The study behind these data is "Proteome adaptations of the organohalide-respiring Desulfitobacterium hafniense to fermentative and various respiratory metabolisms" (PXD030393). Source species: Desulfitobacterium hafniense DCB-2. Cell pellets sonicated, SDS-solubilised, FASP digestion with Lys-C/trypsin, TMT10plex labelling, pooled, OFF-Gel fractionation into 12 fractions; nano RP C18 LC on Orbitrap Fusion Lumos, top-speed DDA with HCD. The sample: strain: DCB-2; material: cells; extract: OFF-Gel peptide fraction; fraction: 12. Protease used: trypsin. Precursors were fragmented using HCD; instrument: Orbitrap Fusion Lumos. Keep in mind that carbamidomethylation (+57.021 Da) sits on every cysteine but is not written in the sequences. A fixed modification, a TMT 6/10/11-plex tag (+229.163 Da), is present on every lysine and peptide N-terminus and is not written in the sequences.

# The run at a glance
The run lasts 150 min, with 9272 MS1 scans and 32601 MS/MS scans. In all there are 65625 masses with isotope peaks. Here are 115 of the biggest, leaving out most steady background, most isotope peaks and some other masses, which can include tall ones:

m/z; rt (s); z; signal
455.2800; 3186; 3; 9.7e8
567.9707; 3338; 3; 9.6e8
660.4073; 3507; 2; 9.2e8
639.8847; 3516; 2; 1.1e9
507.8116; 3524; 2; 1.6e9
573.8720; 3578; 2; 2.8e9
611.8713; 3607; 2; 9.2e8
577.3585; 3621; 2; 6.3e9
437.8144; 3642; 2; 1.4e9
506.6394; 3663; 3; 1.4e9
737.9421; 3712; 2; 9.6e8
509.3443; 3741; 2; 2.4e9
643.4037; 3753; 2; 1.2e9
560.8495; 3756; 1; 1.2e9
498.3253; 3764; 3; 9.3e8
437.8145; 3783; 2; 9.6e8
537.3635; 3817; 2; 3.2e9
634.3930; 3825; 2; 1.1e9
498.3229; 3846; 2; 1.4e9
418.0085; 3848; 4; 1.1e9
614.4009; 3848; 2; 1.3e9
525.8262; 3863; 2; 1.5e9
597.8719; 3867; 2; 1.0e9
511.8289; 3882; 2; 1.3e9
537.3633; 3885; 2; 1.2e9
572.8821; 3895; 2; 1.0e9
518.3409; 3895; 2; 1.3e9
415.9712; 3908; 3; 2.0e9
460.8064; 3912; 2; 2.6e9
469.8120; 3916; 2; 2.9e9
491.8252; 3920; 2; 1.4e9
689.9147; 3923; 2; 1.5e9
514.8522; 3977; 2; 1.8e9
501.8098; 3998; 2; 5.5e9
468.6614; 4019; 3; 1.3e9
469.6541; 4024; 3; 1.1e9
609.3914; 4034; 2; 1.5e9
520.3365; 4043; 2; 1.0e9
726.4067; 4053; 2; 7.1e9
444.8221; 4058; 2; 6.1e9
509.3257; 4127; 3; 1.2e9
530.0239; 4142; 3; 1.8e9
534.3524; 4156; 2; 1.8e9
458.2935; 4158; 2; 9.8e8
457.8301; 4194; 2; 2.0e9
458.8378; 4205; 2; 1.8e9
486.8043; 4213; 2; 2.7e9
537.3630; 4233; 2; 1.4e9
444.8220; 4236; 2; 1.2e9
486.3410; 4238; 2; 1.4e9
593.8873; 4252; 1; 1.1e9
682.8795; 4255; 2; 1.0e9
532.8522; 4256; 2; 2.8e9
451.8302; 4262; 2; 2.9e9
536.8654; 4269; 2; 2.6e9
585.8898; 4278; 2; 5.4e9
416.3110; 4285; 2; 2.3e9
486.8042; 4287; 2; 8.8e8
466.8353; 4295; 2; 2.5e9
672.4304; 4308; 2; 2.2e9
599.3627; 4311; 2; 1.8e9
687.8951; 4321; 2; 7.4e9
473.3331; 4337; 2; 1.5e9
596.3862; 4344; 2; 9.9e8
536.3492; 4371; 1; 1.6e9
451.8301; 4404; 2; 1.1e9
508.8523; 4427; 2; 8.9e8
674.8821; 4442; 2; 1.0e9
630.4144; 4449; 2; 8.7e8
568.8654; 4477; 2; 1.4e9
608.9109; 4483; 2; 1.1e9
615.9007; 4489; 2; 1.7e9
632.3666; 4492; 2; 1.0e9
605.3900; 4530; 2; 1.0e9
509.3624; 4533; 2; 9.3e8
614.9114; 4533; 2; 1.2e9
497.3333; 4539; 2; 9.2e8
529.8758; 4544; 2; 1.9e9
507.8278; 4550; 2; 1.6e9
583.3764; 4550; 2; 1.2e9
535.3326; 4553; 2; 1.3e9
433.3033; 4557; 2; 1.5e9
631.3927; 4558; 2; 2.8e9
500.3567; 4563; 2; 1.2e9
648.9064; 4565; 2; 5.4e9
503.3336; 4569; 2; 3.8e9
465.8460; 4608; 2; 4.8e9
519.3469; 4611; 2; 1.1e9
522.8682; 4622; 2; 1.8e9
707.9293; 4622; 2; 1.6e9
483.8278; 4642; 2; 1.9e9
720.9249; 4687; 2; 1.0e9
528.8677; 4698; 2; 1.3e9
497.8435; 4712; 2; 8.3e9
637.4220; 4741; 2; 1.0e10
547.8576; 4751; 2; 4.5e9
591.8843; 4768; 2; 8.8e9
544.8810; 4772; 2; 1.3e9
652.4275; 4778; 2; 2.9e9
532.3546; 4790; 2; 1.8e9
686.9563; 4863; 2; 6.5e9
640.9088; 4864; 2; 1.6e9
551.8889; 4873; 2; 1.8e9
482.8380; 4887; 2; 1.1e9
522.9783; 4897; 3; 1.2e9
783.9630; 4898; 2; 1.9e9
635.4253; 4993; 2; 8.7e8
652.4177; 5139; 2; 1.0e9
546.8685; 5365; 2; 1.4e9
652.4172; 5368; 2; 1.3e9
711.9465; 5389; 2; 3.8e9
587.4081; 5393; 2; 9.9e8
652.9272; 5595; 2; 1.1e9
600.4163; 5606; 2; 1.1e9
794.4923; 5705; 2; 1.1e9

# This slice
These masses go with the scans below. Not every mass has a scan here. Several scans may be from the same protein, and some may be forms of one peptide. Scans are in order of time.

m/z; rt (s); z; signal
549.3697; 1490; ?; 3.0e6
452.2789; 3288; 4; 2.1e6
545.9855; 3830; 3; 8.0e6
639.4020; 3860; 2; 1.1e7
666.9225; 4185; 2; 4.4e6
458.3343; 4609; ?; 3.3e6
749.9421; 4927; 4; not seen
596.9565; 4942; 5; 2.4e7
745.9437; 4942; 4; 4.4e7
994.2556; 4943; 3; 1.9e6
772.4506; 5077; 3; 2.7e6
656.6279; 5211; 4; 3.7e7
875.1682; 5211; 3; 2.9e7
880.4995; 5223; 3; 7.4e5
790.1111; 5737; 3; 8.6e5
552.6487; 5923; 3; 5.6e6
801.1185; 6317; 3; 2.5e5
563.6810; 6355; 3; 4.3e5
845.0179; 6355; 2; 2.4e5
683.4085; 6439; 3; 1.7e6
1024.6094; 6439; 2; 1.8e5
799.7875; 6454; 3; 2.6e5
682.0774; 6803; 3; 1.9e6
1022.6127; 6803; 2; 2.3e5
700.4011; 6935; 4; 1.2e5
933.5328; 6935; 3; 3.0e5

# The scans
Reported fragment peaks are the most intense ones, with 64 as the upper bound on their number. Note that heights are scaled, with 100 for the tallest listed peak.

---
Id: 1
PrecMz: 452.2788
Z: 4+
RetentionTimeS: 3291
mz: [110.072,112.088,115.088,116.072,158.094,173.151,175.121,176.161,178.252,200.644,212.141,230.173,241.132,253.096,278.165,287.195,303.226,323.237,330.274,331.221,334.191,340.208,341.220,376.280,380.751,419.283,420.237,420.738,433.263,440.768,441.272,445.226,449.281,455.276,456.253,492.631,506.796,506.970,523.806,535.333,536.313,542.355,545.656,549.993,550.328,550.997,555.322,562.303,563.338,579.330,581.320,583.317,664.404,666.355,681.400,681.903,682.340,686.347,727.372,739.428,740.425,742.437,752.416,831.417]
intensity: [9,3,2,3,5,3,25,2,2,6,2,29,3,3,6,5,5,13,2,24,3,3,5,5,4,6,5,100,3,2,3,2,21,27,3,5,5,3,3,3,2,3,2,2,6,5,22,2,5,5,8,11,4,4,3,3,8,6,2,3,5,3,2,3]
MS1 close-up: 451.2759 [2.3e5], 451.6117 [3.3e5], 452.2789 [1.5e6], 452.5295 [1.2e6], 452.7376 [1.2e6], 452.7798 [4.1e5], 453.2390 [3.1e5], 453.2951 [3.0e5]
Candidate peptides:
  TPPRIDHDKIR (prob. 0.99)
Assigned peaks:
- cleaved tag, 230.17
- b6 2+, 455.28
- y1, 175.12
- b1, 331.22
- y5 2+, 449.28
- y3 2+, 323.24
- imm H, 110.07
- b8 2+, 581.32
- b4 2+, 341.22
- a1, 303.23
- y6 2+, 506.80
- y1-NH3, 158.09
- y7 2+, 563.34
- PPRID internal, 579.33
- y10 3+, 492.63
- b4-NH3, 664.40
- y4 2+, 380.75
- y9-NH3 2+ isotope, 681.90
- y9-NH3 2+, 681.40
- imm R-NH3, 112.09
- b9 3+, 506.97
- b7 2+, 523.81
- y5-NH3 2+, 440.77

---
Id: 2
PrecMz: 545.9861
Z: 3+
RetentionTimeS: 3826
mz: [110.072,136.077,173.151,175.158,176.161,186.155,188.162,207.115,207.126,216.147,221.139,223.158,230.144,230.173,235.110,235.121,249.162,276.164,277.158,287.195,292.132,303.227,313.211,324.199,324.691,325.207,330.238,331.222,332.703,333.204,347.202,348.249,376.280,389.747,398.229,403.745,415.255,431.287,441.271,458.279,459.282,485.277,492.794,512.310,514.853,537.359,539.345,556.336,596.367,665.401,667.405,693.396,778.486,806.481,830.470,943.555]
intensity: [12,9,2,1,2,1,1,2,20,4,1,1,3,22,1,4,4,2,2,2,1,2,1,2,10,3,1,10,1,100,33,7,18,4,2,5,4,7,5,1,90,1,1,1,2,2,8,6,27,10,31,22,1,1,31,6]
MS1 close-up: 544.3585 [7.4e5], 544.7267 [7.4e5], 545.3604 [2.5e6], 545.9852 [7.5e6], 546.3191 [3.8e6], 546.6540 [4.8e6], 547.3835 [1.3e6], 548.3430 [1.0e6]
Candidate peptides:
  TQPHIYAGYK (prob. 0.99)
Assigned peaks:
- b2, 459.28
- b4 2+, 347.20
- y4, 667.41
- y5, 830.47
- y3, 596.37
- b4, 693.40
- cleaved tag, 230.17
- PH-CO internal, 207.13
- y1, 376.28
- imm H, 110.07
- a4, 665.40
- b1, 331.22
- imm Y, 136.08
- y2, 539.35
- a2, 431.29
- b3, 556.34
- y6, 943.56
- b2-H2O, 441.27
- b5 2+, 403.75
- PH internal, 235.12
- IY-CO internal, 249.16
- YA-CO internal, 207.12
- a1, 303.23
- IY internal, 277.16
- YA internal, 235.11
- YAG internal, 292.13
- a5, 778.49
- b5, 806.48
- b6 2+, 485.28

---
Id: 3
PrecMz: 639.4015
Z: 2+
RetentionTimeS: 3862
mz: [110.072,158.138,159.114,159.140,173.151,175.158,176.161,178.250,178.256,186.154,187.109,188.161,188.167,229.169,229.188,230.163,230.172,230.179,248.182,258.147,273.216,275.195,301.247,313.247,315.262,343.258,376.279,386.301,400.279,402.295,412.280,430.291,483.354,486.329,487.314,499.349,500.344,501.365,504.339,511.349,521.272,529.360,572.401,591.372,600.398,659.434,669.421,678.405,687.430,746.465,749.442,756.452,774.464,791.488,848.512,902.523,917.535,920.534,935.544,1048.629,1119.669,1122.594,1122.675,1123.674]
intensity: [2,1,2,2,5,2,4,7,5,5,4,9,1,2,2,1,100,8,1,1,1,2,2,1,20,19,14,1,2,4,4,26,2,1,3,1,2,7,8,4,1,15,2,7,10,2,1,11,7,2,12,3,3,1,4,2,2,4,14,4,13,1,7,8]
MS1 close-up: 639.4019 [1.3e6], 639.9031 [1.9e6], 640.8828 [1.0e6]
Candidate peptides:
  ISVASSQK (prob. 0.99)
Assigned peaks:
- cleaved tag, 230.17
- b2, 430.29
- a1, 315.26
- b1, 343.26
- b3, 529.36
- y7, 935.54
- y1, 376.28
- y5, 749.44
- y4, 678.41
- b4, 600.40
- y2, 504.34
- a3, 501.37
- y3, 591.37
- b5, 687.43
- y6, 848.51
- b2-H2O, 412.28
- a2, 402.30
- b3-H2O, 511.35
- SV internal, 187.11
- b6, 774.46
- y2-NH3, 487.31
- b6-H2O, 756.45
- SV-CO internal, 159.11
- a5, 659.43
- a6, 746.47
- y7-H2O, 917.54
- a4, 572.40
- b7, 902.52
- SVA internal, 258.15
- y2-H2O, 486.33
- b5-H2O, 669.42

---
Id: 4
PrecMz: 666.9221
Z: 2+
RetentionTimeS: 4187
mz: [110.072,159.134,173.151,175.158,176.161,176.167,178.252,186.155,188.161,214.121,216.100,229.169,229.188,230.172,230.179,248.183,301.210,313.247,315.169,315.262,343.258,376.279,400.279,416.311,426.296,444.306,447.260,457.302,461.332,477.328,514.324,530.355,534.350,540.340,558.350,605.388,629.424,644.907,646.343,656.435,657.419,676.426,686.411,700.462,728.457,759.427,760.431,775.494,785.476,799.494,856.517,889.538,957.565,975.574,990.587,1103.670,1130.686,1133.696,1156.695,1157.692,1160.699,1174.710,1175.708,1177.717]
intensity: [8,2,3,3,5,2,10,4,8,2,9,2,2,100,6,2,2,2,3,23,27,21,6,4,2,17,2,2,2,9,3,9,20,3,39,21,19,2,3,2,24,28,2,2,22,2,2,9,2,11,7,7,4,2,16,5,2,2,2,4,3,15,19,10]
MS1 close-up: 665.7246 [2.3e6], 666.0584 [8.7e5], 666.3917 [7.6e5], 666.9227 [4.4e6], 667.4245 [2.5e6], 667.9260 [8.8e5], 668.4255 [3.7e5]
Candidate peptides:
  LTNVAAGTK (prob. 0.99)
Assigned peaks:
- cleaved tag, 230.17
- b3, 558.35
- y5, 676.43
- b1, 343.26
- b4, 657.42
- a1, 315.26
- b5, 728.46
- y4, 605.39
- y1, 376.28
- y3, 534.35
- a4, 629.42
- b2, 444.31
- y8, 990.59
- b6, 799.49
- y6, 775.49
- y2, 477.33
- a3, 530.36
- TN internal, 216.10
- y7, 889.54
- b7, 856.52
- b8, 957.57
- a2, 416.31
- b3-H2O, 540.34
- TNV internal, 315.17
- b2-H2O, 426.30
- a5, 700.46
- NV internal, 214.12

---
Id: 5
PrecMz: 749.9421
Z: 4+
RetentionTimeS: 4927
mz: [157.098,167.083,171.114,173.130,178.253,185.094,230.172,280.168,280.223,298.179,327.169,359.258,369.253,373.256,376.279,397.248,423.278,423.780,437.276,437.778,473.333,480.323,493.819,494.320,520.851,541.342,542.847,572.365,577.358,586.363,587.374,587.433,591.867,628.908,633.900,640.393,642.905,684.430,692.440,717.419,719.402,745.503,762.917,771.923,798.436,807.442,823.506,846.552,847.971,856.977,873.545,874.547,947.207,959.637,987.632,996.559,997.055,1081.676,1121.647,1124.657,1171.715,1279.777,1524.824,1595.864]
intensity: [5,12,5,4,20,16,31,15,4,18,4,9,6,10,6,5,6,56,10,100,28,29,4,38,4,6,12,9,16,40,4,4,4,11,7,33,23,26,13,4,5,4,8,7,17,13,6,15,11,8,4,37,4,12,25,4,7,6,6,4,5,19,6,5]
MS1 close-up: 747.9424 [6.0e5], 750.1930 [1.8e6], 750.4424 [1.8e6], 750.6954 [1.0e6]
Candidate peptides: not identified

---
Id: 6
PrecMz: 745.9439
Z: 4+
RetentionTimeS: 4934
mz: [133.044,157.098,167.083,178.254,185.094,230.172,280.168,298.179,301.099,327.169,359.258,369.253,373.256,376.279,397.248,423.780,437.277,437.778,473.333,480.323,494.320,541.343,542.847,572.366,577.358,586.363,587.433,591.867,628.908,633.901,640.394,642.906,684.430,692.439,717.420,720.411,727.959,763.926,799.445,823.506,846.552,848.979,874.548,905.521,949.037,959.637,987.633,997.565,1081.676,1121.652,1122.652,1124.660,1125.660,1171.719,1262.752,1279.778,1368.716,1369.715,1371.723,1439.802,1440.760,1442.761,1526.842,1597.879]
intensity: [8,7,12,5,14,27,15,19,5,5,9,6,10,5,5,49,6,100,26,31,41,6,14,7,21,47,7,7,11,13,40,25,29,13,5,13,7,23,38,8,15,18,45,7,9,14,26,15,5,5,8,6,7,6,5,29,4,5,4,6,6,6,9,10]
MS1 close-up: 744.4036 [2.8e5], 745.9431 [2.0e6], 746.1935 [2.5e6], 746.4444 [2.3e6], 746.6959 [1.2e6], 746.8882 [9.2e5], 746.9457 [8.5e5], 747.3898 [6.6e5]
Candidate peptides:
  KGTEIPSLVASCPTGAIRPNPK (prob. 0.99)
Assigned peaks:
- b4 2+, 437.78
- b7 2+, 586.36
- b4, 874.55
- b5 2+, 494.32
- y10 2+, 640.39
- y13 2+, 799.45
- y10, 1279.78
- y4, 684.43
- cleaved tag, 230.17
- y2, 473.33
- b5, 987.63
- b8 2+, 642.91
- y12 2+, 763.93
- b7-H2O 2+, 577.36
- IPS internal, 298.18
- y14 2+, 848.98
- IPS-H2O internal, 280.17
- a4, 846.55
- y17 2+, 997.57
- PS internal, 185.09
- a5, 959.64
- b6 2+, 542.85
- b9 2+, 692.44
- y11 2+, 720.41
- b8-H2O 2+, 633.90
- PS-H2O internal, 167.08
- b3 2+, 373.26
- y13, 1597.88
- y12, 1526.84
- y16 2+, 949.04
- y5-NH3, 823.51
- imm C(cam), 133.04
- b10 2+, 727.96
- y15 2+, 905.52
- y9 2+, 591.87
- PS-CO internal, 157.10
- b1, 587.43
- y8 2+, 541.34
- b7, 1171.72
- y11, 1439.80
- y8, 1081.68
- PSLV internal, 397.25
- y10-NH3, 1262.75
- y1, 376.28
- PTGA internal, 327.17

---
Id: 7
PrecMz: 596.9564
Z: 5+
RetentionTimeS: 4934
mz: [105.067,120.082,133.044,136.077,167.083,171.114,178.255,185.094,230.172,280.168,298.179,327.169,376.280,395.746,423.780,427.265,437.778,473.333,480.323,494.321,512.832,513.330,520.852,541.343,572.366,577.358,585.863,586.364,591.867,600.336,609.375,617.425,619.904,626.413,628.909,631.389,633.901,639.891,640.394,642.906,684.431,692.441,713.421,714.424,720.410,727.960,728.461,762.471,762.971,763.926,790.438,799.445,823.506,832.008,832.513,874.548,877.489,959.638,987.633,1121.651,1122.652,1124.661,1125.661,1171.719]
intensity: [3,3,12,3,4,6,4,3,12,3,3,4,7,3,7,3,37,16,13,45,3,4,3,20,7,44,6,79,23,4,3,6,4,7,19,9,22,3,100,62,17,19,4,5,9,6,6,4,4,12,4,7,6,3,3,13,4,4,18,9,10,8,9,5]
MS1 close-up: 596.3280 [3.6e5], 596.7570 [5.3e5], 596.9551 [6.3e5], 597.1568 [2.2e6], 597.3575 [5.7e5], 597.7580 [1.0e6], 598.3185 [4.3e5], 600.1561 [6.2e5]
Same neutral mass as scan 6, in a different charge state and at about the same time. Recurring here: scan 6's y2, y4, y8 2+, y9 2+, y10 2+, y11 2+, y12 2+ and y13 2+.
Candidate peptides:
  KGTEIPSLVASCPTGAIRPNPK (prob. 0.99)
Assigned peaks:
- y10 2+, 640.39
- b7 2+, 586.36
- b8 2+, 642.91
- b5 2+, 494.32
- b7-H2O 2+, 577.36
- b4 2+, 437.78
- y9 2+, 591.87
- b8-H2O 2+, 633.90
- y8 2+, 541.34
- b9 2+, 692.44
- b5, 987.63
- y4, 684.43
- y2, 473.33
- b4, 874.55
- cleaved tag, 230.17
- y12 2+, 763.93
- imm C(cam), 133.04
- y10-H2O 2+, 631.39
- y11 2+, 720.41
- y13 2+, 799.45
- y1, 376.28
- b10 2+ isotope, 728.46
- b10 2+, 727.96
- VA internal, 171.11
- y5-NH3, 823.51
- b7, 1171.72
- b11-H2O 2+ isotope, 762.97
- PTGA internal, 327.17
- b11-H2O 2+, 762.47
- y13-H2O 2+, 790.44
- PS-H2O internal, 167.08
- a5, 959.64
- IPS-H2O internal, 280.17
- IPS internal, 298.18
- PS internal, 185.09
- y10 3+, 427.27
- y7 2+, 512.83

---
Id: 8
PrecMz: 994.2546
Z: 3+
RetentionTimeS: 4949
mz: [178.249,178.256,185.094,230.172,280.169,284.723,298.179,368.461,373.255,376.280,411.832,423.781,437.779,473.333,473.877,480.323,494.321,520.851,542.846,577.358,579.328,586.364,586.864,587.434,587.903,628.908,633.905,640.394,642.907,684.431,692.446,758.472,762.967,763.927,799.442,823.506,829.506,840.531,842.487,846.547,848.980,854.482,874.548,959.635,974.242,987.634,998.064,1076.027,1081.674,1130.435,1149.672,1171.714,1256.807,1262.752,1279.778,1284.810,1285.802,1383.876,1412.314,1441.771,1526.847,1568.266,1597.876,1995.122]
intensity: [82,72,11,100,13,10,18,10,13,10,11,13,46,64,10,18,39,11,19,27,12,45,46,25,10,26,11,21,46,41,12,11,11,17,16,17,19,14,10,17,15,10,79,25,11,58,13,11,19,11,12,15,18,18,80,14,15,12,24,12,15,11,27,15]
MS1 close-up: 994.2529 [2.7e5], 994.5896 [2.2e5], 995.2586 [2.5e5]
Same neutral mass as scan 7, at another charge and at about the same time. Recurring here: scan 7's b8 2+, b9 2+, y1, y2, y4, y10 2+, y12 2+ and y13 2+.
Candidate peptides:
  KGTEIPSLVASCPTGAIRPNPK (prob. 0.99)
Assigned peaks:
- cleaved tag, 230.17
- y10, 1279.78
- b4, 874.55
- y2, 473.33
- b5, 987.63
- b4 2+, 437.78
- b8 2+, 642.91
- b7 2+ isotope, 586.86
- b7 2+, 586.36
- y4, 684.43
- b5 2+, 494.32
- y13, 1597.88
- b7-H2O 2+, 577.36
- b1, 587.43
- a5, 959.64
- y10 2+, 640.39
- y8, 1081.67
- b6 2+, 542.85
- IPS internal, 298.18
- a8, 1256.81
- y10-NH3, 1262.75
- y5-NH3, 823.51
- a4, 846.55
- y12 2+, 763.93
- y13 2+, 799.44
- b8 isotope, 1285.80
- y12, 1526.85
- b7, 1171.71
- y14 2+, 848.98
- b8, 1284.81
- y5, 840.53
- b3 2+, 373.26
- IPS-H2O internal, 280.17
- b9, 1383.88
- b9 2+, 692.45
- b8-H2O 2+, 633.91
- b11-NH3 2+, 762.97
- PS internal, 185.09
- b12-H2O 2+, 842.49
- y1, 376.28

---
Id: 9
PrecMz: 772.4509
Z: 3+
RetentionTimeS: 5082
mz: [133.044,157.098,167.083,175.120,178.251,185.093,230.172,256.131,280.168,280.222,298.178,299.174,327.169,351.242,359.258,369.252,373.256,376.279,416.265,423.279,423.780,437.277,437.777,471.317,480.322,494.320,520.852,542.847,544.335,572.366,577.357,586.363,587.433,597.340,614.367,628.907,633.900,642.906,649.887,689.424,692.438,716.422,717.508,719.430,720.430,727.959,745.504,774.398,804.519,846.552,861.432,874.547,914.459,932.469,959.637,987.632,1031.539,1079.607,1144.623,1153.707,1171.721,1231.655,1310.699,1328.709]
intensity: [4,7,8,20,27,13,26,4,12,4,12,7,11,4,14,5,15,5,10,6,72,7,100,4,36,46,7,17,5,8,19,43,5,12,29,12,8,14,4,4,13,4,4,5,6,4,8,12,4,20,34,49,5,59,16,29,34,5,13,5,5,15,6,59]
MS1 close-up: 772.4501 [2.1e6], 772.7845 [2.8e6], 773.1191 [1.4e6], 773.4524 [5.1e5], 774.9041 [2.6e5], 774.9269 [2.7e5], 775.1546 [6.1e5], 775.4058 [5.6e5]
Against scan 8, the neutral mass is about 665.41 Da lighter. Shared peaks include that scan's b4 2+, b5, b5 2+, b6 2+, b7, b7 2+, b8 2+ and b9 2+. Moved by the same mass: scan 8's y5 to 175.12 (y1 here), y8 to 416.27 (y4 here), y10 to 614.37 (y6 here), y12 to 861.43 (y8 here), y13 to 932.47 (y9 here).
Candidate peptides:
  KGTEIPSLVASCPTGAIR (prob. 0.99)
Assigned peaks:
- b4 2+, 437.78
- y9, 932.47
- y13, 1328.71
- b4, 874.55
- b5 2+, 494.32
- b7 2+, 586.36
- y8, 861.43
- y10, 1031.54
- y6, 614.37
- b5, 987.63
- cleaved tag, 230.17
- a4, 846.55
- y1, 175.12
- b7-H2O 2+, 577.36
- b6 2+, 542.85
- a5, 959.64
- y12, 1231.66
- b3 2+, 373.26
- b8 2+, 642.91
- y11, 1144.62
- b9 2+, 692.44
- PS internal, 185.09
- IPS internal, 298.18
- y7, 774.40
- y6-NH3, 597.34
- IPS-H2O internal, 280.17
- PTGA internal, 327.17
- y4, 416.27
- b8-H2O 2+, 633.90
- b3, 745.50
- PS-H2O internal, 167.08
- PS-CO internal, 157.10
- y6-NH3 2+, 299.17
- y13-H2O, 1310.70
- b7, 1171.72
- b1, 587.43
- y9-H2O, 914.46
- b7-H2O, 1153.71
- imm C(cam), 133.04
- PTG internal, 256.13
- b10 2+, 727.96
- a3, 717.51

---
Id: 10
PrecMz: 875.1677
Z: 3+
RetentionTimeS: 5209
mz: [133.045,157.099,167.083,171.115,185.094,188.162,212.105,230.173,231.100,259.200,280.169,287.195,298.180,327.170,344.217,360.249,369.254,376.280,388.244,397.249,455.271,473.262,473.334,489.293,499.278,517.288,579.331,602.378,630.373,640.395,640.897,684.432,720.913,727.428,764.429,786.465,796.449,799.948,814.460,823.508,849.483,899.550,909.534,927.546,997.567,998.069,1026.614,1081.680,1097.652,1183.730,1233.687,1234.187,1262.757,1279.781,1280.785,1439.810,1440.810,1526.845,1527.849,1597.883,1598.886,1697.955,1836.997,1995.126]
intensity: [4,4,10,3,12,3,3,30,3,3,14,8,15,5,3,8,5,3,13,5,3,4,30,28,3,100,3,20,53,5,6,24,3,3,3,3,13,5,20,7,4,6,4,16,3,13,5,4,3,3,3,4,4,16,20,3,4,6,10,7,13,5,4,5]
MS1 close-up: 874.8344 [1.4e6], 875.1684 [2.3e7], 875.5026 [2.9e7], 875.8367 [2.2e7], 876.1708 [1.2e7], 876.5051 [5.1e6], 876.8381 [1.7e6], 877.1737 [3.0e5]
Relative to scan 8, this peptide measures about 357.26 Da lighter. Shared peaks include scan 8's y1, y2, y4, y8, y10, y10 2+, y12 and y13. Shifted by that mass: that scan's b4 to 517.29 (b3 here), b5 to 630.37 (b4 here), b7 to 814.46 (b6 here), b8 to 927.55 (b7 here), b9 to 1026.61 (b8 here).
Candidate peptides:
  GTEIPSLVASCPTGAIRPNPK (prob. 0.99)
Assigned peaks:
- b3, 517.29
- b4, 630.37
- cleaved tag, 230.17
- y2, 473.33
- a3, 489.29
- y4, 684.43
- a4, 602.38
- b6, 814.46
- y10 isotope, 1280.79
- y10, 1279.78
- b7, 927.55
- IPS internal, 298.18
- IPS-H2O internal, 280.17
- b2, 388.24
- b6-H2O, 796.45
- PS internal, 185.09
- y12 isotope, 1527.85
- PS-H2O internal, 167.08
- a2, 360.25
- b1, 287.20
- y5-NH3, 823.51
- y13, 1597.88
- y10 2+ isotope, 640.90
- y12, 1526.85
- a7, 899.55
- b8, 1026.61
- PSLV internal, 397.25
- PTGA internal, 327.17
- y10 2+, 640.40
- PS-CO internal, 157.10
- imm C(cam), 133.05
- y11 isotope, 1440.81
- y10-NH3, 1262.76
- b7-H2O, 909.53
- y8, 1081.68
- b3-H2O, 499.28
- y1, 376.28
- a6, 786.47
- TE internal, 231.10
- PN internal, 212.11
- y11, 1439.81
- b5, 727.43
- y17 2+, 997.57
- b9, 1097.65
- a1, 259.20
- VA internal, 171.12

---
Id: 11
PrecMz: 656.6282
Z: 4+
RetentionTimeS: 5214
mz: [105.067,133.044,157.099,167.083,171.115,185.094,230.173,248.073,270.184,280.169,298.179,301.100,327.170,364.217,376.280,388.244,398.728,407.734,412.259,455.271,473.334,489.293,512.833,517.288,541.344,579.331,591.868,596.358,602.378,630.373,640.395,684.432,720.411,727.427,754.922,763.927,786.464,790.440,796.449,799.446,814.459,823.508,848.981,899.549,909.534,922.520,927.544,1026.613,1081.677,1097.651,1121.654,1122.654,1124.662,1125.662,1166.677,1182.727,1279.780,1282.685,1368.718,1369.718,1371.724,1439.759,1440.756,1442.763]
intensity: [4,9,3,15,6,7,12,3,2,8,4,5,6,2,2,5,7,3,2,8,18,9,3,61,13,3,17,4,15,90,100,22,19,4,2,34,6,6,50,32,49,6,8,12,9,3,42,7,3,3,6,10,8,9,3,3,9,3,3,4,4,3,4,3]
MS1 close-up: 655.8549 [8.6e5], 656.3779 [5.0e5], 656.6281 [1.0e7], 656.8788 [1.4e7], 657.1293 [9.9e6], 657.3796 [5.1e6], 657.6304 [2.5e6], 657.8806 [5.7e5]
Same neutral mass as scan 10, at another charge and at about the same time. Recurring here: scan 10's b8, b9, y1, y2, y4, y8, y10 and y10 2+.
Candidate peptides:
  GTEIPSLVASCPTGAIRPNPK (prob. 0.99)
Assigned peaks:
- y10 2+, 640.40
- b4, 630.37
- b3, 517.29
- b6-H2O, 796.45
- b6, 814.46
- b7, 927.54
- y12 2+, 763.93
- y13 2+, 799.45
- y4, 684.43
- y11 2+, 720.41
- y2, 473.33
- y9 2+, 591.87
- a4, 602.38
- PS-H2O internal, 167.08
- y8 2+, 541.34
- cleaved tag, 230.17
- a7, 899.55
- a3, 489.29
- imm C(cam), 133.04
- y10, 1279.78
- b7-H2O, 909.53
- y14 2+, 848.98
- IPS-H2O internal, 280.17
- b8, 1026.61
- PS internal, 185.09
- PTGA internal, 327.17
- a6, 786.46
- y13-H2O 2+, 790.44
- VA internal, 171.12
- y5-NH3, 823.51
- b2, 388.24
- PTGAIR internal, 596.36
- IPS internal, 298.18
- b5, 727.43
- y8, 1081.68
- PS-CO internal, 157.10
- SC internal, 248.07
- b10-H2O, 1166.68
- y9, 1182.73
- y7 2+, 512.83
- b9, 1097.65
- y1, 376.28
- y5-NH3 2+, 412.26
- y12-H2O 2+, 754.92

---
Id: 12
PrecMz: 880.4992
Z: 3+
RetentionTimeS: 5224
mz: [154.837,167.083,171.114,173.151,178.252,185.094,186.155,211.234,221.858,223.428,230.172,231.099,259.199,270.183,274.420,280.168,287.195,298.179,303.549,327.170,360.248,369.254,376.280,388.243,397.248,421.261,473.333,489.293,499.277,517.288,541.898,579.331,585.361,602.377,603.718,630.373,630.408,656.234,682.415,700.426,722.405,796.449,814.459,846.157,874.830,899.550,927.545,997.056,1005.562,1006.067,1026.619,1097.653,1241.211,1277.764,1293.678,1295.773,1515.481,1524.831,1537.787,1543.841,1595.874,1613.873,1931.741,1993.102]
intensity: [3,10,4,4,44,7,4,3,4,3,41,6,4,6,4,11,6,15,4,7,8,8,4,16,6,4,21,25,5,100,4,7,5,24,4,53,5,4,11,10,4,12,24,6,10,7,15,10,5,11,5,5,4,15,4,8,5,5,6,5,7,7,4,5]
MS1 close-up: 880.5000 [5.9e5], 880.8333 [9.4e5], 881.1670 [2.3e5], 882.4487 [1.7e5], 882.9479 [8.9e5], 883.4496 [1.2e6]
Relative to scan 11, the neutral mass is about 15.99 Da heavier. The peaks in common include scan 11's b3, b4, b6, b7, b8, b9, y1 and y2. Shifted by that mass: scan 11's y4 to 700.43, y10 to 1295.77.
Candidate peptides:
  GTEIPSLVASCPTGAIRP(+15.99)NPK (prob. 0.70)
Assigned peaks:
- b3, 517.29
- b4, 630.37
- cleaved tag, 230.17
- a3, 489.29
- a4, 602.38
- b6, 814.46
- y2, 473.33
- b2, 388.24
- b7, 927.55
- IPS internal, 298.18
- y10-H2O, 1277.76
- b6-H2O, 796.45
- y17 2+ isotope, 1006.07
- IPS-H2O internal, 280.17
- y4-H2O, 682.42
- p-NH3 3+, 874.83
- y4, 700.43
- y17-NH3 2+, 997.06
- PS-H2O internal, 167.08
- y10, 1295.77
- a2, 360.25
- a7, 899.55
- PTGA internal, 327.17
- PS internal, 185.09
- y13-H2O, 1595.87
- y13, 1613.87
- b1, 287.20
- PSLV internal, 397.25
- TE internal, 231.10
- b3-H2O, 499.28
- y17 2+, 1005.56
- y12-H2O, 1524.83
- b8, 1026.62
- y17-NH3, 1993.10
- b9, 1097.65
- y1, 376.28
- a1, 259.20
- VA internal, 171.11

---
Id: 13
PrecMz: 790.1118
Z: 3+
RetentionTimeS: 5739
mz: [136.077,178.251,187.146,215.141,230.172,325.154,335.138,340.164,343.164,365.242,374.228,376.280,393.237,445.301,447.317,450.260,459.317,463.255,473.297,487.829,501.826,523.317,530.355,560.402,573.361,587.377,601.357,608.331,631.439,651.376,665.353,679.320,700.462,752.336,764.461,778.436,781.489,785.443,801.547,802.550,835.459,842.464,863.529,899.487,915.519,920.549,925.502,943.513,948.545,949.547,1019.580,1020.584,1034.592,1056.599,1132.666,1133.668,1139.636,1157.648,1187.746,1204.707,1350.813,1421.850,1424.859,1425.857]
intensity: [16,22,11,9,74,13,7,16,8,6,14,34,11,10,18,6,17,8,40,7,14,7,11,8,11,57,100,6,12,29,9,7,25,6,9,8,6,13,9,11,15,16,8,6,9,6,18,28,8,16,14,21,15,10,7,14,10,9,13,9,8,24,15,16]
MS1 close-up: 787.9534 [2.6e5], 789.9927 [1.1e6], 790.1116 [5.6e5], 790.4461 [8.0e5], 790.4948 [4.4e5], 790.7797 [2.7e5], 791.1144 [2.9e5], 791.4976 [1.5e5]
Candidate peptides:
  SGVQPSGTITLGNYLGAM(+15.99)K (prob. 0.99)
Assigned peaks:
- b4, 601.36
- cleaved tag, 230.17
- y4-CH4SO, 587.38
- b3, 473.30
- y1, 376.28
- y4, 651.38
- b8, 943.51
- y5-CH4SO, 700.46
- b8-H2O, 925.50
- y2-CH4SO, 459.32
- imm Y, 136.08
- b7, 842.46
- y8-CH4SO, 1034.59
- b2, 374.23
- b6, 785.44
- y3-CH4SO, 530.36
- a4, 573.36
- b10-H2O, 1139.64
- b9, 1056.60
- a3, 445.30
- a8, 915.52
- y5, 764.46
- b10, 1157.65
- y6-CH4SO, 863.53
- PSGT internal, 343.16
- GNY internal, 335.14
- y2, 523.32

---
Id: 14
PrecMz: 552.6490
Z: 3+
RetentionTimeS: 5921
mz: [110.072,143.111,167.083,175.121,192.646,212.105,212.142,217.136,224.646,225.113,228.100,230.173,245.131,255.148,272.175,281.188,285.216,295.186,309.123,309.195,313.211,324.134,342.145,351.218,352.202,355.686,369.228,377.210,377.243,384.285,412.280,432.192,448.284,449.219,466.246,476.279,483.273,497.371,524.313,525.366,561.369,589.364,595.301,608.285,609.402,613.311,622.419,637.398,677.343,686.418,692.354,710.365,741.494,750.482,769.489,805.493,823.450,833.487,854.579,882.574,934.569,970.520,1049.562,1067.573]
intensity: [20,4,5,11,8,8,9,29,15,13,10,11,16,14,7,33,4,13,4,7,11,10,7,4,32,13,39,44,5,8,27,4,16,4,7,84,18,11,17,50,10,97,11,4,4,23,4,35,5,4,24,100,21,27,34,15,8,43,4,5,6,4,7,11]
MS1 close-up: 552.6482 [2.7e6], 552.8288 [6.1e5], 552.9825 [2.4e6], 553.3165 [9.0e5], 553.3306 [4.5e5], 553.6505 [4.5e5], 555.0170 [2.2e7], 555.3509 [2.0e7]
Candidate peptides:
  M(+15.99)VIPFLP(+15.99)NNPPR (prob. 0.35)
Assigned peaks:
- y6, 710.37
- b3, 589.36
- b2, 476.28
- b3-CH4SO, 525.37
- b1, 377.21
- b5, 833.49
- y3, 369.23
- b5-CH4SO, 769.49
- y3-NH3, 352.20
- PF-CO internal, 217.14
- b2-CH4SO, 412.28
- y4, 483.27
- PF internal, 245.13
- a2, 448.28
- a5, 805.49
- y2-NH3, 255.15
- y6 2+, 355.69
- y1, 175.12
- cleaved tag, 230.17
- y9, 1067.57
- a3, 561.37
- P(+15.99)N internal, 228.10
- y7, 823.45
- NP internal, 212.11
- P(+15.99)NN internal, 342.15
- y4-NH3, 466.25
- y2, 272.18
- b6-CH4SO, 882.57
- b4-CH4SO, 622.42
- y3-H2O, 351.22
- b4, 686.42
- y8, 970.52

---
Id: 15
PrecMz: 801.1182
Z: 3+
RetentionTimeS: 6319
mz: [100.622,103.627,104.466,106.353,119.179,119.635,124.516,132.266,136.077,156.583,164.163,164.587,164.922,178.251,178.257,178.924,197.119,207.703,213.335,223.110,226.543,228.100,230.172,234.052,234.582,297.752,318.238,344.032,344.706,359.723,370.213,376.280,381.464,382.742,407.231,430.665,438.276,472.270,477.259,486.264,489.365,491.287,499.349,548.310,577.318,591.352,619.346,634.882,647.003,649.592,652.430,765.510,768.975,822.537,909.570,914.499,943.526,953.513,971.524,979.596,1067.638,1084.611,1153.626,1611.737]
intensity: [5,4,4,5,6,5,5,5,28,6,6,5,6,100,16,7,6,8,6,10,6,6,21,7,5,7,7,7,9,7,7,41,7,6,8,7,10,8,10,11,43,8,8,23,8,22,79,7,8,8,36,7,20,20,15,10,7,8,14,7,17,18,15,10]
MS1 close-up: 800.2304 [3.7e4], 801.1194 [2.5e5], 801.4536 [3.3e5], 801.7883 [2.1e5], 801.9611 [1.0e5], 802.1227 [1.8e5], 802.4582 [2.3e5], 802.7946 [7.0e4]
Candidate peptides:
  AW(+3.99)GAPPTGISYGTSGLYLK (prob. 0.90)
Assigned peaks:
- b4, 619.35
- y2, 489.37
- y1, 376.28
- y3, 652.43
- imm Y, 136.08
- b3, 548.31
- a4, 591.35
- cleaved tag, 230.17
- y5, 822.54
- b9, 1084.61
- y8, 1067.64
- y6, 909.57
- b10-H2O, 1153.63
- b8, 971.52
- b7, 914.50
- b8-H2O, 953.51
- b2, 491.29
- a8, 943.53
- y4, 765.51

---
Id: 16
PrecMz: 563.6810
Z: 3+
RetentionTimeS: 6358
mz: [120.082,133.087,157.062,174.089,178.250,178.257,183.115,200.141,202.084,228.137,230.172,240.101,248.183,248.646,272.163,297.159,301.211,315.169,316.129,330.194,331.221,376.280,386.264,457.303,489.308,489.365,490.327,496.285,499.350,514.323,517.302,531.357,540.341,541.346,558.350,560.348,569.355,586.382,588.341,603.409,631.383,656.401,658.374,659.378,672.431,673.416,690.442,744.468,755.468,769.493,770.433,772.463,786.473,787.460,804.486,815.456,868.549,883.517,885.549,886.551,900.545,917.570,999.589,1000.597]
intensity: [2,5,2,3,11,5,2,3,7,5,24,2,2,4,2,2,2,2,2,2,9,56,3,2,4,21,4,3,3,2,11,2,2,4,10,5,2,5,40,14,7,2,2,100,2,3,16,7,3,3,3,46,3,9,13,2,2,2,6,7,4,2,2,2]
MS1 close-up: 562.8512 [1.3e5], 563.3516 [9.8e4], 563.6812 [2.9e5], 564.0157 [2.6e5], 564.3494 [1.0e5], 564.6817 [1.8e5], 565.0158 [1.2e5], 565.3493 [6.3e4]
Candidate peptides:
  TWAAILNSNIK (prob. 0.99)
Assigned peaks:
- b4, 659.38
- y1, 376.28
- b5, 772.46
- b3, 588.34
- cleaved tag, 230.17
- y2, 489.37
- y4, 690.44
- y3, 603.41
- y5, 804.49
- b2, 517.30
- b1, 331.22
- y5-NH3, 787.46
- NS internal, 202.08
- a4, 631.38
- b6 isotope, 886.55
- a5, 744.47
- b6, 885.55
- a3, 560.35
- y3-NH3, 586.38
- LN internal, 228.14
- y6-NH3, 900.55
- a2, 489.31
- y4-NH3, 673.42
- NS-CO internal, 174.09
- LN-CO internal, 200.14
- y5-H2O, 786.47
- y6, 917.57
- NSN internal, 316.13
- y4-H2O, 672.43
- LNS-H2O internal, 297.16
- b7 isotope, 1000.60
- LNS internal, 315.17
- b7, 999.59

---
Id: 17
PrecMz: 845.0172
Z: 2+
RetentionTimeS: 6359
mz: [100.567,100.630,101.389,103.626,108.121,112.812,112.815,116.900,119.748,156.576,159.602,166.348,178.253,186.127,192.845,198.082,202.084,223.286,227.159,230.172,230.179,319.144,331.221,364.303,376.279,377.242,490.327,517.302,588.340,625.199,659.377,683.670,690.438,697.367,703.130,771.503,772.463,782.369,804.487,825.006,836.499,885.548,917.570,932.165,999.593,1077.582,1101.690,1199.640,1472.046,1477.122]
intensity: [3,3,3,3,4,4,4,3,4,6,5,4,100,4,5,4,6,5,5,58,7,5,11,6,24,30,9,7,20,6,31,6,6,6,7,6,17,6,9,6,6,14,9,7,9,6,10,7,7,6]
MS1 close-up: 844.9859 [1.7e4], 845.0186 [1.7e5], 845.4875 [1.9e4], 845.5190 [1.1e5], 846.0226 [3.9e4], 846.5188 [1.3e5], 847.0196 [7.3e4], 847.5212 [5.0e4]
Same neutral mass as scan 16, in a different charge state and at about the same time. The peaks in common include scan 16's b4, b5, b6, b7, y1, y4, y5 and y6.
Candidate peptides:
  TWAAILNSNIK (prob. 0.99)
Assigned peaks:
- cleaved tag, 230.17
- b4, 659.38
- y1, 376.28
- b3, 588.34
- b5, 772.46
- b6, 885.55
- b1, 331.22
- y8, 1101.69
- y6, 917.57
- b7, 999.59
- y5, 804.49
- b2, 517.30
- y4, 690.44
- p-NH3 2+, 836.50

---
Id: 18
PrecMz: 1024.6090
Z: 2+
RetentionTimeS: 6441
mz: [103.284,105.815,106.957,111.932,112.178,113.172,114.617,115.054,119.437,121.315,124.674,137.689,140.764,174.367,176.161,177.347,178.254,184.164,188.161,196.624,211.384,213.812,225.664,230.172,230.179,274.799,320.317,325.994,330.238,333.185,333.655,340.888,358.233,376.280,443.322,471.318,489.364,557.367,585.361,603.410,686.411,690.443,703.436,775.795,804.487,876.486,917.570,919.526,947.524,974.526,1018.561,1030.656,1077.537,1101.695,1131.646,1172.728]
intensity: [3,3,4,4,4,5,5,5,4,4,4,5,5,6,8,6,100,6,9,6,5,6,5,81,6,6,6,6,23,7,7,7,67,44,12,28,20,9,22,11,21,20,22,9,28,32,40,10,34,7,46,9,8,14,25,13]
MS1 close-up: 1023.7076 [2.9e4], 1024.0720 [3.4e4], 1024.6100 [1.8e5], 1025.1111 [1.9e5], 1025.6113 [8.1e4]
Relative to scan 16, this peptide measures about 359.18 Da heavier. Shared peaks include scan 16's y1, y2, y3, y4, y5 and y6. Shifted by that mass: scan 16's b2 to 876.49 (b5 here), b3 to 947.52 (b6 here), b4 to 1018.56 (b7 here), b5 to 1131.65 (b8 here).
Candidate peptides:
  QINTW(+3.99)AAILNSNIK (prob. 0.90)
Assigned peaks:
- cleaved tag, 230.17
- b1, 358.23
- b7, 1018.56
- y1, 376.28
- y6, 917.57
- b6, 947.52
- b5, 876.49
- y5, 804.49
- b2, 471.32
- b8, 1131.65
- a1, 330.24
- b3, 585.36
- b4, 686.41
- y2, 489.36
- y4, 690.44
- y8, 1101.70
- y9, 1172.73
- a2, 443.32
- y3, 603.41
- a6, 919.53
- y7, 1030.66
- a3, 557.37

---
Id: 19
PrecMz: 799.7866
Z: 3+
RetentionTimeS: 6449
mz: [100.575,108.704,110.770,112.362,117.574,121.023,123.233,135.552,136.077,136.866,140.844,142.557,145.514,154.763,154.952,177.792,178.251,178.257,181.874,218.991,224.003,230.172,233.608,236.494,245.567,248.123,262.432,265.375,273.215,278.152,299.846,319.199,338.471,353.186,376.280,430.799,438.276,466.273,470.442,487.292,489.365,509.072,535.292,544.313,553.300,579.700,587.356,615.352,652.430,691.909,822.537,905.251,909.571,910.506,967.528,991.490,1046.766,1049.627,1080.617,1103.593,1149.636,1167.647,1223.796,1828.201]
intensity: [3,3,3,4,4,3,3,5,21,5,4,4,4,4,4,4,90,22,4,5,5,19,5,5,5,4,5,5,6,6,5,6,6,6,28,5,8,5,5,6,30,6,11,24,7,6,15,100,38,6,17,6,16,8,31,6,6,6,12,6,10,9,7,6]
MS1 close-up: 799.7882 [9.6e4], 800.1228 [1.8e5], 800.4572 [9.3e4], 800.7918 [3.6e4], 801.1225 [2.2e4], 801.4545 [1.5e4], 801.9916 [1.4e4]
Against scan 15, the neutral mass is about 3.99 Da lighter. Shared peaks include that scan's y1, y2, y3, y5 and y6. Moved by the same mass: scan 15's b2 to 487.29, b3 to 544.31, b4 to 615.35, b7 to 910.51, b8 to 967.53.
Candidate peptides:
  AWGAPPTGISYGTSGLYLK (prob. 0.99)
Assigned peaks:
- b4, 615.35
- y3, 652.43
- b8, 967.53
- y2, 489.37
- y1, 376.28
- b3, 544.31
- imm Y, 136.08
- cleaved tag, 230.17
- y5, 822.54
- y6, 909.57
- a4, 587.36
- b9, 1080.62
- b10-H2O, 1149.64
- b10, 1167.65
- b7, 910.51
- PPTGIS internal, 553.30
- PPTG internal, 353.19
- b2, 487.29
- y8-H2O, 1049.63
- a1, 273.22
- PPTGI internal, 466.27

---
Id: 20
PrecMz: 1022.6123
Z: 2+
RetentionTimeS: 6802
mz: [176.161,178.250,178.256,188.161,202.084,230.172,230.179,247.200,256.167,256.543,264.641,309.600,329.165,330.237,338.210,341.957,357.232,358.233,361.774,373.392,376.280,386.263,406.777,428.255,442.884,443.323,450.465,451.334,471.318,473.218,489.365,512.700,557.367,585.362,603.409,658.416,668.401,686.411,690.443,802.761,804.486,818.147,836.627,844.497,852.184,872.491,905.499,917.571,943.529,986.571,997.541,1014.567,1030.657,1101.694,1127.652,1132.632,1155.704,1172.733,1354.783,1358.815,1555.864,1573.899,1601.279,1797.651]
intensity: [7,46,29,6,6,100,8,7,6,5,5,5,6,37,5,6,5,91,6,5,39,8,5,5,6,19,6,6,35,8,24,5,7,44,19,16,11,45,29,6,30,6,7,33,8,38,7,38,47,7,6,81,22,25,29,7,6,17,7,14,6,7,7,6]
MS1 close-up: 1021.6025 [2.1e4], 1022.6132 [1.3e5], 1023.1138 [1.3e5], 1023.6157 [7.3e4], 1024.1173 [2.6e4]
Against scan 18, the neutral mass is about 3.99 Da lighter. Shared peaks include that scan's y2, y3, y4, y5, y6, y7, y8 and y9. Moved by the same mass: scan 18's b5 to 872.49, b6 to 943.53, b7 to 1014.57, b8 to 1127.65.
Candidate peptides:
  QINTWAAILNSNIK (prob. 0.99)
Assigned peaks:
- cleaved tag, 230.17
- b1, 358.23
- b7, 1014.57
- b6, 943.53
- b4, 686.41
- b3, 585.36
- y1, 376.28
- y6, 917.57
- b5, 872.49
- a1, 330.24
- b2, 471.32
- a5, 844.50
- y5, 804.49
- b8, 1127.65
- y4, 690.44
- y8, 1101.69
- y2, 489.37
- y7, 1030.66
- y3, 603.41
- a2, 443.32
- y9, 1172.73
- a4, 658.42
- y10, 1358.82
- b4-H2O, 668.40
- NTWA internal, 473.22
- a7, 986.57
- b10, 1354.78
- a3, 557.37
- y12, 1573.90
- b12, 1555.86
- WAA internal, 329.17
- b7-NH3, 997.54
- NS internal, 202.08
- y9-NH3, 1155.70
- AAI internal, 256.17
- ILNS internal, 428.26

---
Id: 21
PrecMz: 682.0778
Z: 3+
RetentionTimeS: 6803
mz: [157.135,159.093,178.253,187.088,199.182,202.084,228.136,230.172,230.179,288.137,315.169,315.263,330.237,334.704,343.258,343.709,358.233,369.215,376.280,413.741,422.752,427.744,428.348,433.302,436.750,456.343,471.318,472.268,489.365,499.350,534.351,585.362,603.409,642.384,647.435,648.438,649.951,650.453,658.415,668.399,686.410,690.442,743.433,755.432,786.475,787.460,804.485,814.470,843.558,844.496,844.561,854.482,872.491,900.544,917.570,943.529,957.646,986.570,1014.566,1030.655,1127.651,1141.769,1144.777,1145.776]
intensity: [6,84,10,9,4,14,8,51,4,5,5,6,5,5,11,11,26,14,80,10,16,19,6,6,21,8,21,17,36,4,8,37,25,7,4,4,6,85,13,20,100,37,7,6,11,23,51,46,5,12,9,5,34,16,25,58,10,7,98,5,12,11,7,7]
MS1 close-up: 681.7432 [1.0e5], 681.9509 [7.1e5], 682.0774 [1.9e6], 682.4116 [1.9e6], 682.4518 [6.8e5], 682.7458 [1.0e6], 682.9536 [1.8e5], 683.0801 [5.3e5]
Same neutral mass as scan 20, at another charge and at about the same time. Shared peaks include scan 20's b8, y1, y2, y3, y4, y5, y6 and y7.
Candidate peptides:
  QINTWAAILNSNIK (prob. 0.99)
Assigned peaks:
- b4, 686.41
- b7, 1014.57
- imm W, 159.09
- y1, 376.28
- b6, 943.53
- y5, 804.49
- cleaved tag, 230.17
- y4, 690.44
- b3, 585.36
- y2, 489.37
- b5, 872.49
- b1, 358.23
- y3, 603.41
- y6, 917.57
- y12 2+, 787.46
- b2, 471.32
- b4-H2O, 668.40
- y6-NH3, 900.54
- NS internal, 202.08
- a4, 658.42
- b8, 1127.65
- a5, 844.50
- y5-H2O, 786.48
- IN internal, 228.14
- a7, 986.57
- y7, 1030.66
- a1, 330.24
- LNS internal, 315.17
- TW internal, 288.14
- b5-H2O, 854.48

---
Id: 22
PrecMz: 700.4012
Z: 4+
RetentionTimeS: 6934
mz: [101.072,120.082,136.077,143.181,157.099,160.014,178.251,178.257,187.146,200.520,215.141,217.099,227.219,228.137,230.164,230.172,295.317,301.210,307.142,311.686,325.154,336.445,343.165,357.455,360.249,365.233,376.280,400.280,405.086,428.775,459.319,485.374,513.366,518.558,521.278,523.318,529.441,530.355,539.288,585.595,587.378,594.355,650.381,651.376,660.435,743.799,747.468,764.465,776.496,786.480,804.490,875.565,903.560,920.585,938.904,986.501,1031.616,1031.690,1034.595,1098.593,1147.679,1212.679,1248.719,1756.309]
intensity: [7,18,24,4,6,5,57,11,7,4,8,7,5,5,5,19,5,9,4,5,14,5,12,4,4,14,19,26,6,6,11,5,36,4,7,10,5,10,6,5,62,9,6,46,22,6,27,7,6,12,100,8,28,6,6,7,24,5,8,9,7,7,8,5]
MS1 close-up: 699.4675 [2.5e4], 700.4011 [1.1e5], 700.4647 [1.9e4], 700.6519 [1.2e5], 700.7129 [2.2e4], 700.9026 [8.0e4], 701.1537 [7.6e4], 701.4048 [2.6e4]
Against scan 13, this peptide measures about 430.26 Da heavier. Shared peaks include scan 13's y1, y2, y4 and y5. Moved by the same mass: scan 13's b2 to 804.49 (b6 here), b3 to 903.56 (b7 here), b4 to 1031.62 (b8 here).
Candidate peptides:
  AVIFSGVQPSGTITLGNYLGAM(+15.99)K (prob. 0.99)
Assigned peaks:
- b6, 804.49
- y4-CH4SO, 587.38
- y4, 651.38
- b3, 513.37
- b7, 903.56
- b5, 747.47
- b2, 400.28
- imm Y, 136.08
- b8, 1031.62
- b4, 660.44
- cleaved tag, 230.17
- y1, 376.28
- imm F, 120.08
- PSGT internal, 343.17
- b6-H2O, 786.48
- y2-CH4SO, 459.32
- y2, 523.32
- y3-CH4SO, 530.36
- b1, 301.21
- y8, 1098.59
- y3, 594.36
- a7, 875.57
- TI internal, 215.14
- y8-CH4SO, 1034.60
- imm Q, 101.07
- TI-CO internal, 187.15
- y5, 764.47
- y9-CH4SO, 1147.68
- GV internal, 157.10
- a6, 776.50
- a3, 485.37
- VQ internal, 228.14

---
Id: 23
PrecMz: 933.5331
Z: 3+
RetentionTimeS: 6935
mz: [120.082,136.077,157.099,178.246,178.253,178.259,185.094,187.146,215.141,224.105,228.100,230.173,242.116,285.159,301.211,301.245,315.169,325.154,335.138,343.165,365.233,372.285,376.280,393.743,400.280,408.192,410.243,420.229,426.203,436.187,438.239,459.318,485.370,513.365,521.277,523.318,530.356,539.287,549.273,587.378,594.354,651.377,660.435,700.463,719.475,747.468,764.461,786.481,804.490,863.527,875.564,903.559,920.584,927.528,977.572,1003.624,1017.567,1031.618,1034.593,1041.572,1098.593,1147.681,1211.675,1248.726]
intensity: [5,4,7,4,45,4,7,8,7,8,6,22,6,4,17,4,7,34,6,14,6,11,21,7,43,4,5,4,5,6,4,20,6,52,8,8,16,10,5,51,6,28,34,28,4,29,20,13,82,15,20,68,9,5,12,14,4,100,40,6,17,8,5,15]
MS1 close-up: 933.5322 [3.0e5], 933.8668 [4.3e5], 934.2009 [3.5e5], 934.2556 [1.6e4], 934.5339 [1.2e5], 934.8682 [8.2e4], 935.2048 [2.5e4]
The same neutral mass as scan 22, at another charge and at about the same time. The peaks in common include scan 22's b7, b8, y1, y2, y3, y4, y5 and y8.
Candidate peptides:
  AVIFSGVQPSGTITLGNYLGAM(+15.99)K (prob. 0.99)
Assigned peaks:
- b8, 1031.62
- b6, 804.49
- b7, 903.56
- b3, 513.37
- y4-CH4SO, 587.38
- b2, 400.28
- y8-CH4SO, 1034.59
- b4, 660.44
- b5, 747.47
- y4, 651.38
- y5-CH4SO, 700.46
- cleaved tag, 230.17
- y1, 376.28
- y5, 764.46
- a7, 875.56
- y2-CH4SO, 459.32
- b1, 301.21
- y8, 1098.59
- y3-CH4SO, 530.36
- y10-CH4SO, 1248.73
- y6-CH4SO, 863.53
- PSGT internal, 343.17
- a8, 1003.62
- b6-H2O, 786.48
- y7-CH4SO, 977.57
- a2, 372.29
- y9-CH4SO, 1147.68
- TI-CO internal, 187.15
- y2, 523.32
- PSG-H2O internal, 224.11
- PS internal, 185.09
- TI internal, 215.14
- GV internal, 157.10
- PSG internal, 242.12
- GNY internal, 335.14
- a3, 485.37
- y7, 1041.57
- y3, 594.35
- y6, 927.53
- imm F, 120.08
- y9, 1211.68
- imm Y, 136.08
- y18-H2O 2+, 1017.57
- a5, 719.48
- GVQ internal, 285.16

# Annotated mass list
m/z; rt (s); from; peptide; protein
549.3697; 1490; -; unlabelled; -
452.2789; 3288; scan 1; TPPRIDHDKIR; Sulfite reductase, dissimilatory-type beta subunit (B8G0Q2)
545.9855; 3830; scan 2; TQPHIYAGYK; Oligopeptidase F (B8G012)
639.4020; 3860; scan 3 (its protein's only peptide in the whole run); ISVASSQK; Methylated-DNA--protein-cysteine methyltransferase (B8G271) (rests on one peptide)
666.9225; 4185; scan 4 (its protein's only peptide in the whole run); LTNVAAGTK; Methyltransferase type 12 (B8FP94) (rests on one peptide)
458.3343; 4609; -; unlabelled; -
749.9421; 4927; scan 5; unlabelled; -
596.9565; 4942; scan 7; KGTEIPSLVASCPTGAIRPNPK; Sulfite reductase, dissimilatory-type beta subunit (B8G0Q2)
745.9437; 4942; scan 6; KGTEIPSLVASCPTGAIRPNPK; Sulfite reductase, dissimilatory-type beta subunit (B8G0Q2)
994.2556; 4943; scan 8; KGTEIPSLVASCPTGAIRPNPK; Sulfite reductase, dissimilatory-type beta subunit (B8G0Q2)
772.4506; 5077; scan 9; KGTEIPSLVASCPTGAIR; Sulfite reductase, dissimilatory-type beta subunit (B8G0Q2)
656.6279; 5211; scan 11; GTEIPSLVASCPTGAIRPNPK; Sulfite reductase, dissimilatory-type beta subunit (B8G0Q2)
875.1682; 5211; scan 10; GTEIPSLVASCPTGAIRPNPK; Sulfite reductase, dissimilatory-type beta subunit (B8G0Q2)
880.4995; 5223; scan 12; GTEIPSLVASCPTGAIRP(+15.99)NPK (uncertain); Sulfite reductase, dissimilatory-type beta subunit (B8G0Q2), if the peptide is right
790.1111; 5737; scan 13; SGVQPSGTITLGNYLGAM(+15.99)K; trpS
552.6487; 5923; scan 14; M(+15.99)VIPFLP(+15.99)NNPPR (only a guess); Sulfite reductase, dissimilatory-type beta subunit (B8G0Q2), if the peptide is right
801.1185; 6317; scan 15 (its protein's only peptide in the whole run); AW(+3.99)GAPPTGISYGTSGLYLK; Peptidase U62 modulator of DNA gyrase (B8FT80) (rests on one peptide)
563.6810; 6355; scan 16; TWAAILNSNIK; Oligopeptidase F (B8G012)
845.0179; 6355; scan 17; TWAAILNSNIK; Oligopeptidase F (B8G012)
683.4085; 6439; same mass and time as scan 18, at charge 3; QINTW(+3.99)AAILNSNIK; Oligopeptidase F (B8G012)
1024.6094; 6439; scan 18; QINTW(+3.99)AAILNSNIK; Oligopeptidase F (B8G012)
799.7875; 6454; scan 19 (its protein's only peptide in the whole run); AWGAPPTGISYGTSGLYLK; Peptidase U62 modulator of DNA gyrase (B8FT80) (rests on one peptide)
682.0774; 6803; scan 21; QINTWAAILNSNIK; Oligopeptidase F (B8G012)
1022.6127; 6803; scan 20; QINTWAAILNSNIK; Oligopeptidase F (B8G012)
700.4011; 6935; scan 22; AVIFSGVQPSGTITLGNYLGAM(+15.99)K; trpS
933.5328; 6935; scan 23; AVIFSGVQPSGTITLGNYLGAM(+15.99)K; trpS

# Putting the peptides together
- Scans 1, 6, 7, 8, 9, 10 and 11: 4 peptides of Sulfite reductase, dissimilatory-type beta subunit (Dhaf_0253, B8G0Q2). These scans cover residues 187-219 of its 352 residues. Scans 12 and 14 may belong here too.
- Scans 2, 16, 17, 18, 20 and 21: 3 peptides of Oligopeptidase F (Dhaf_3050, B8G012). These scans cover residues 229-242 and 405-414 of its 599 residues.
- Scans 13, 22 and 23: 2 peptides of Tryptophan--tRNA ligase (trpS, B8FS34). These scans cover residues 2-24 of its 331 residues.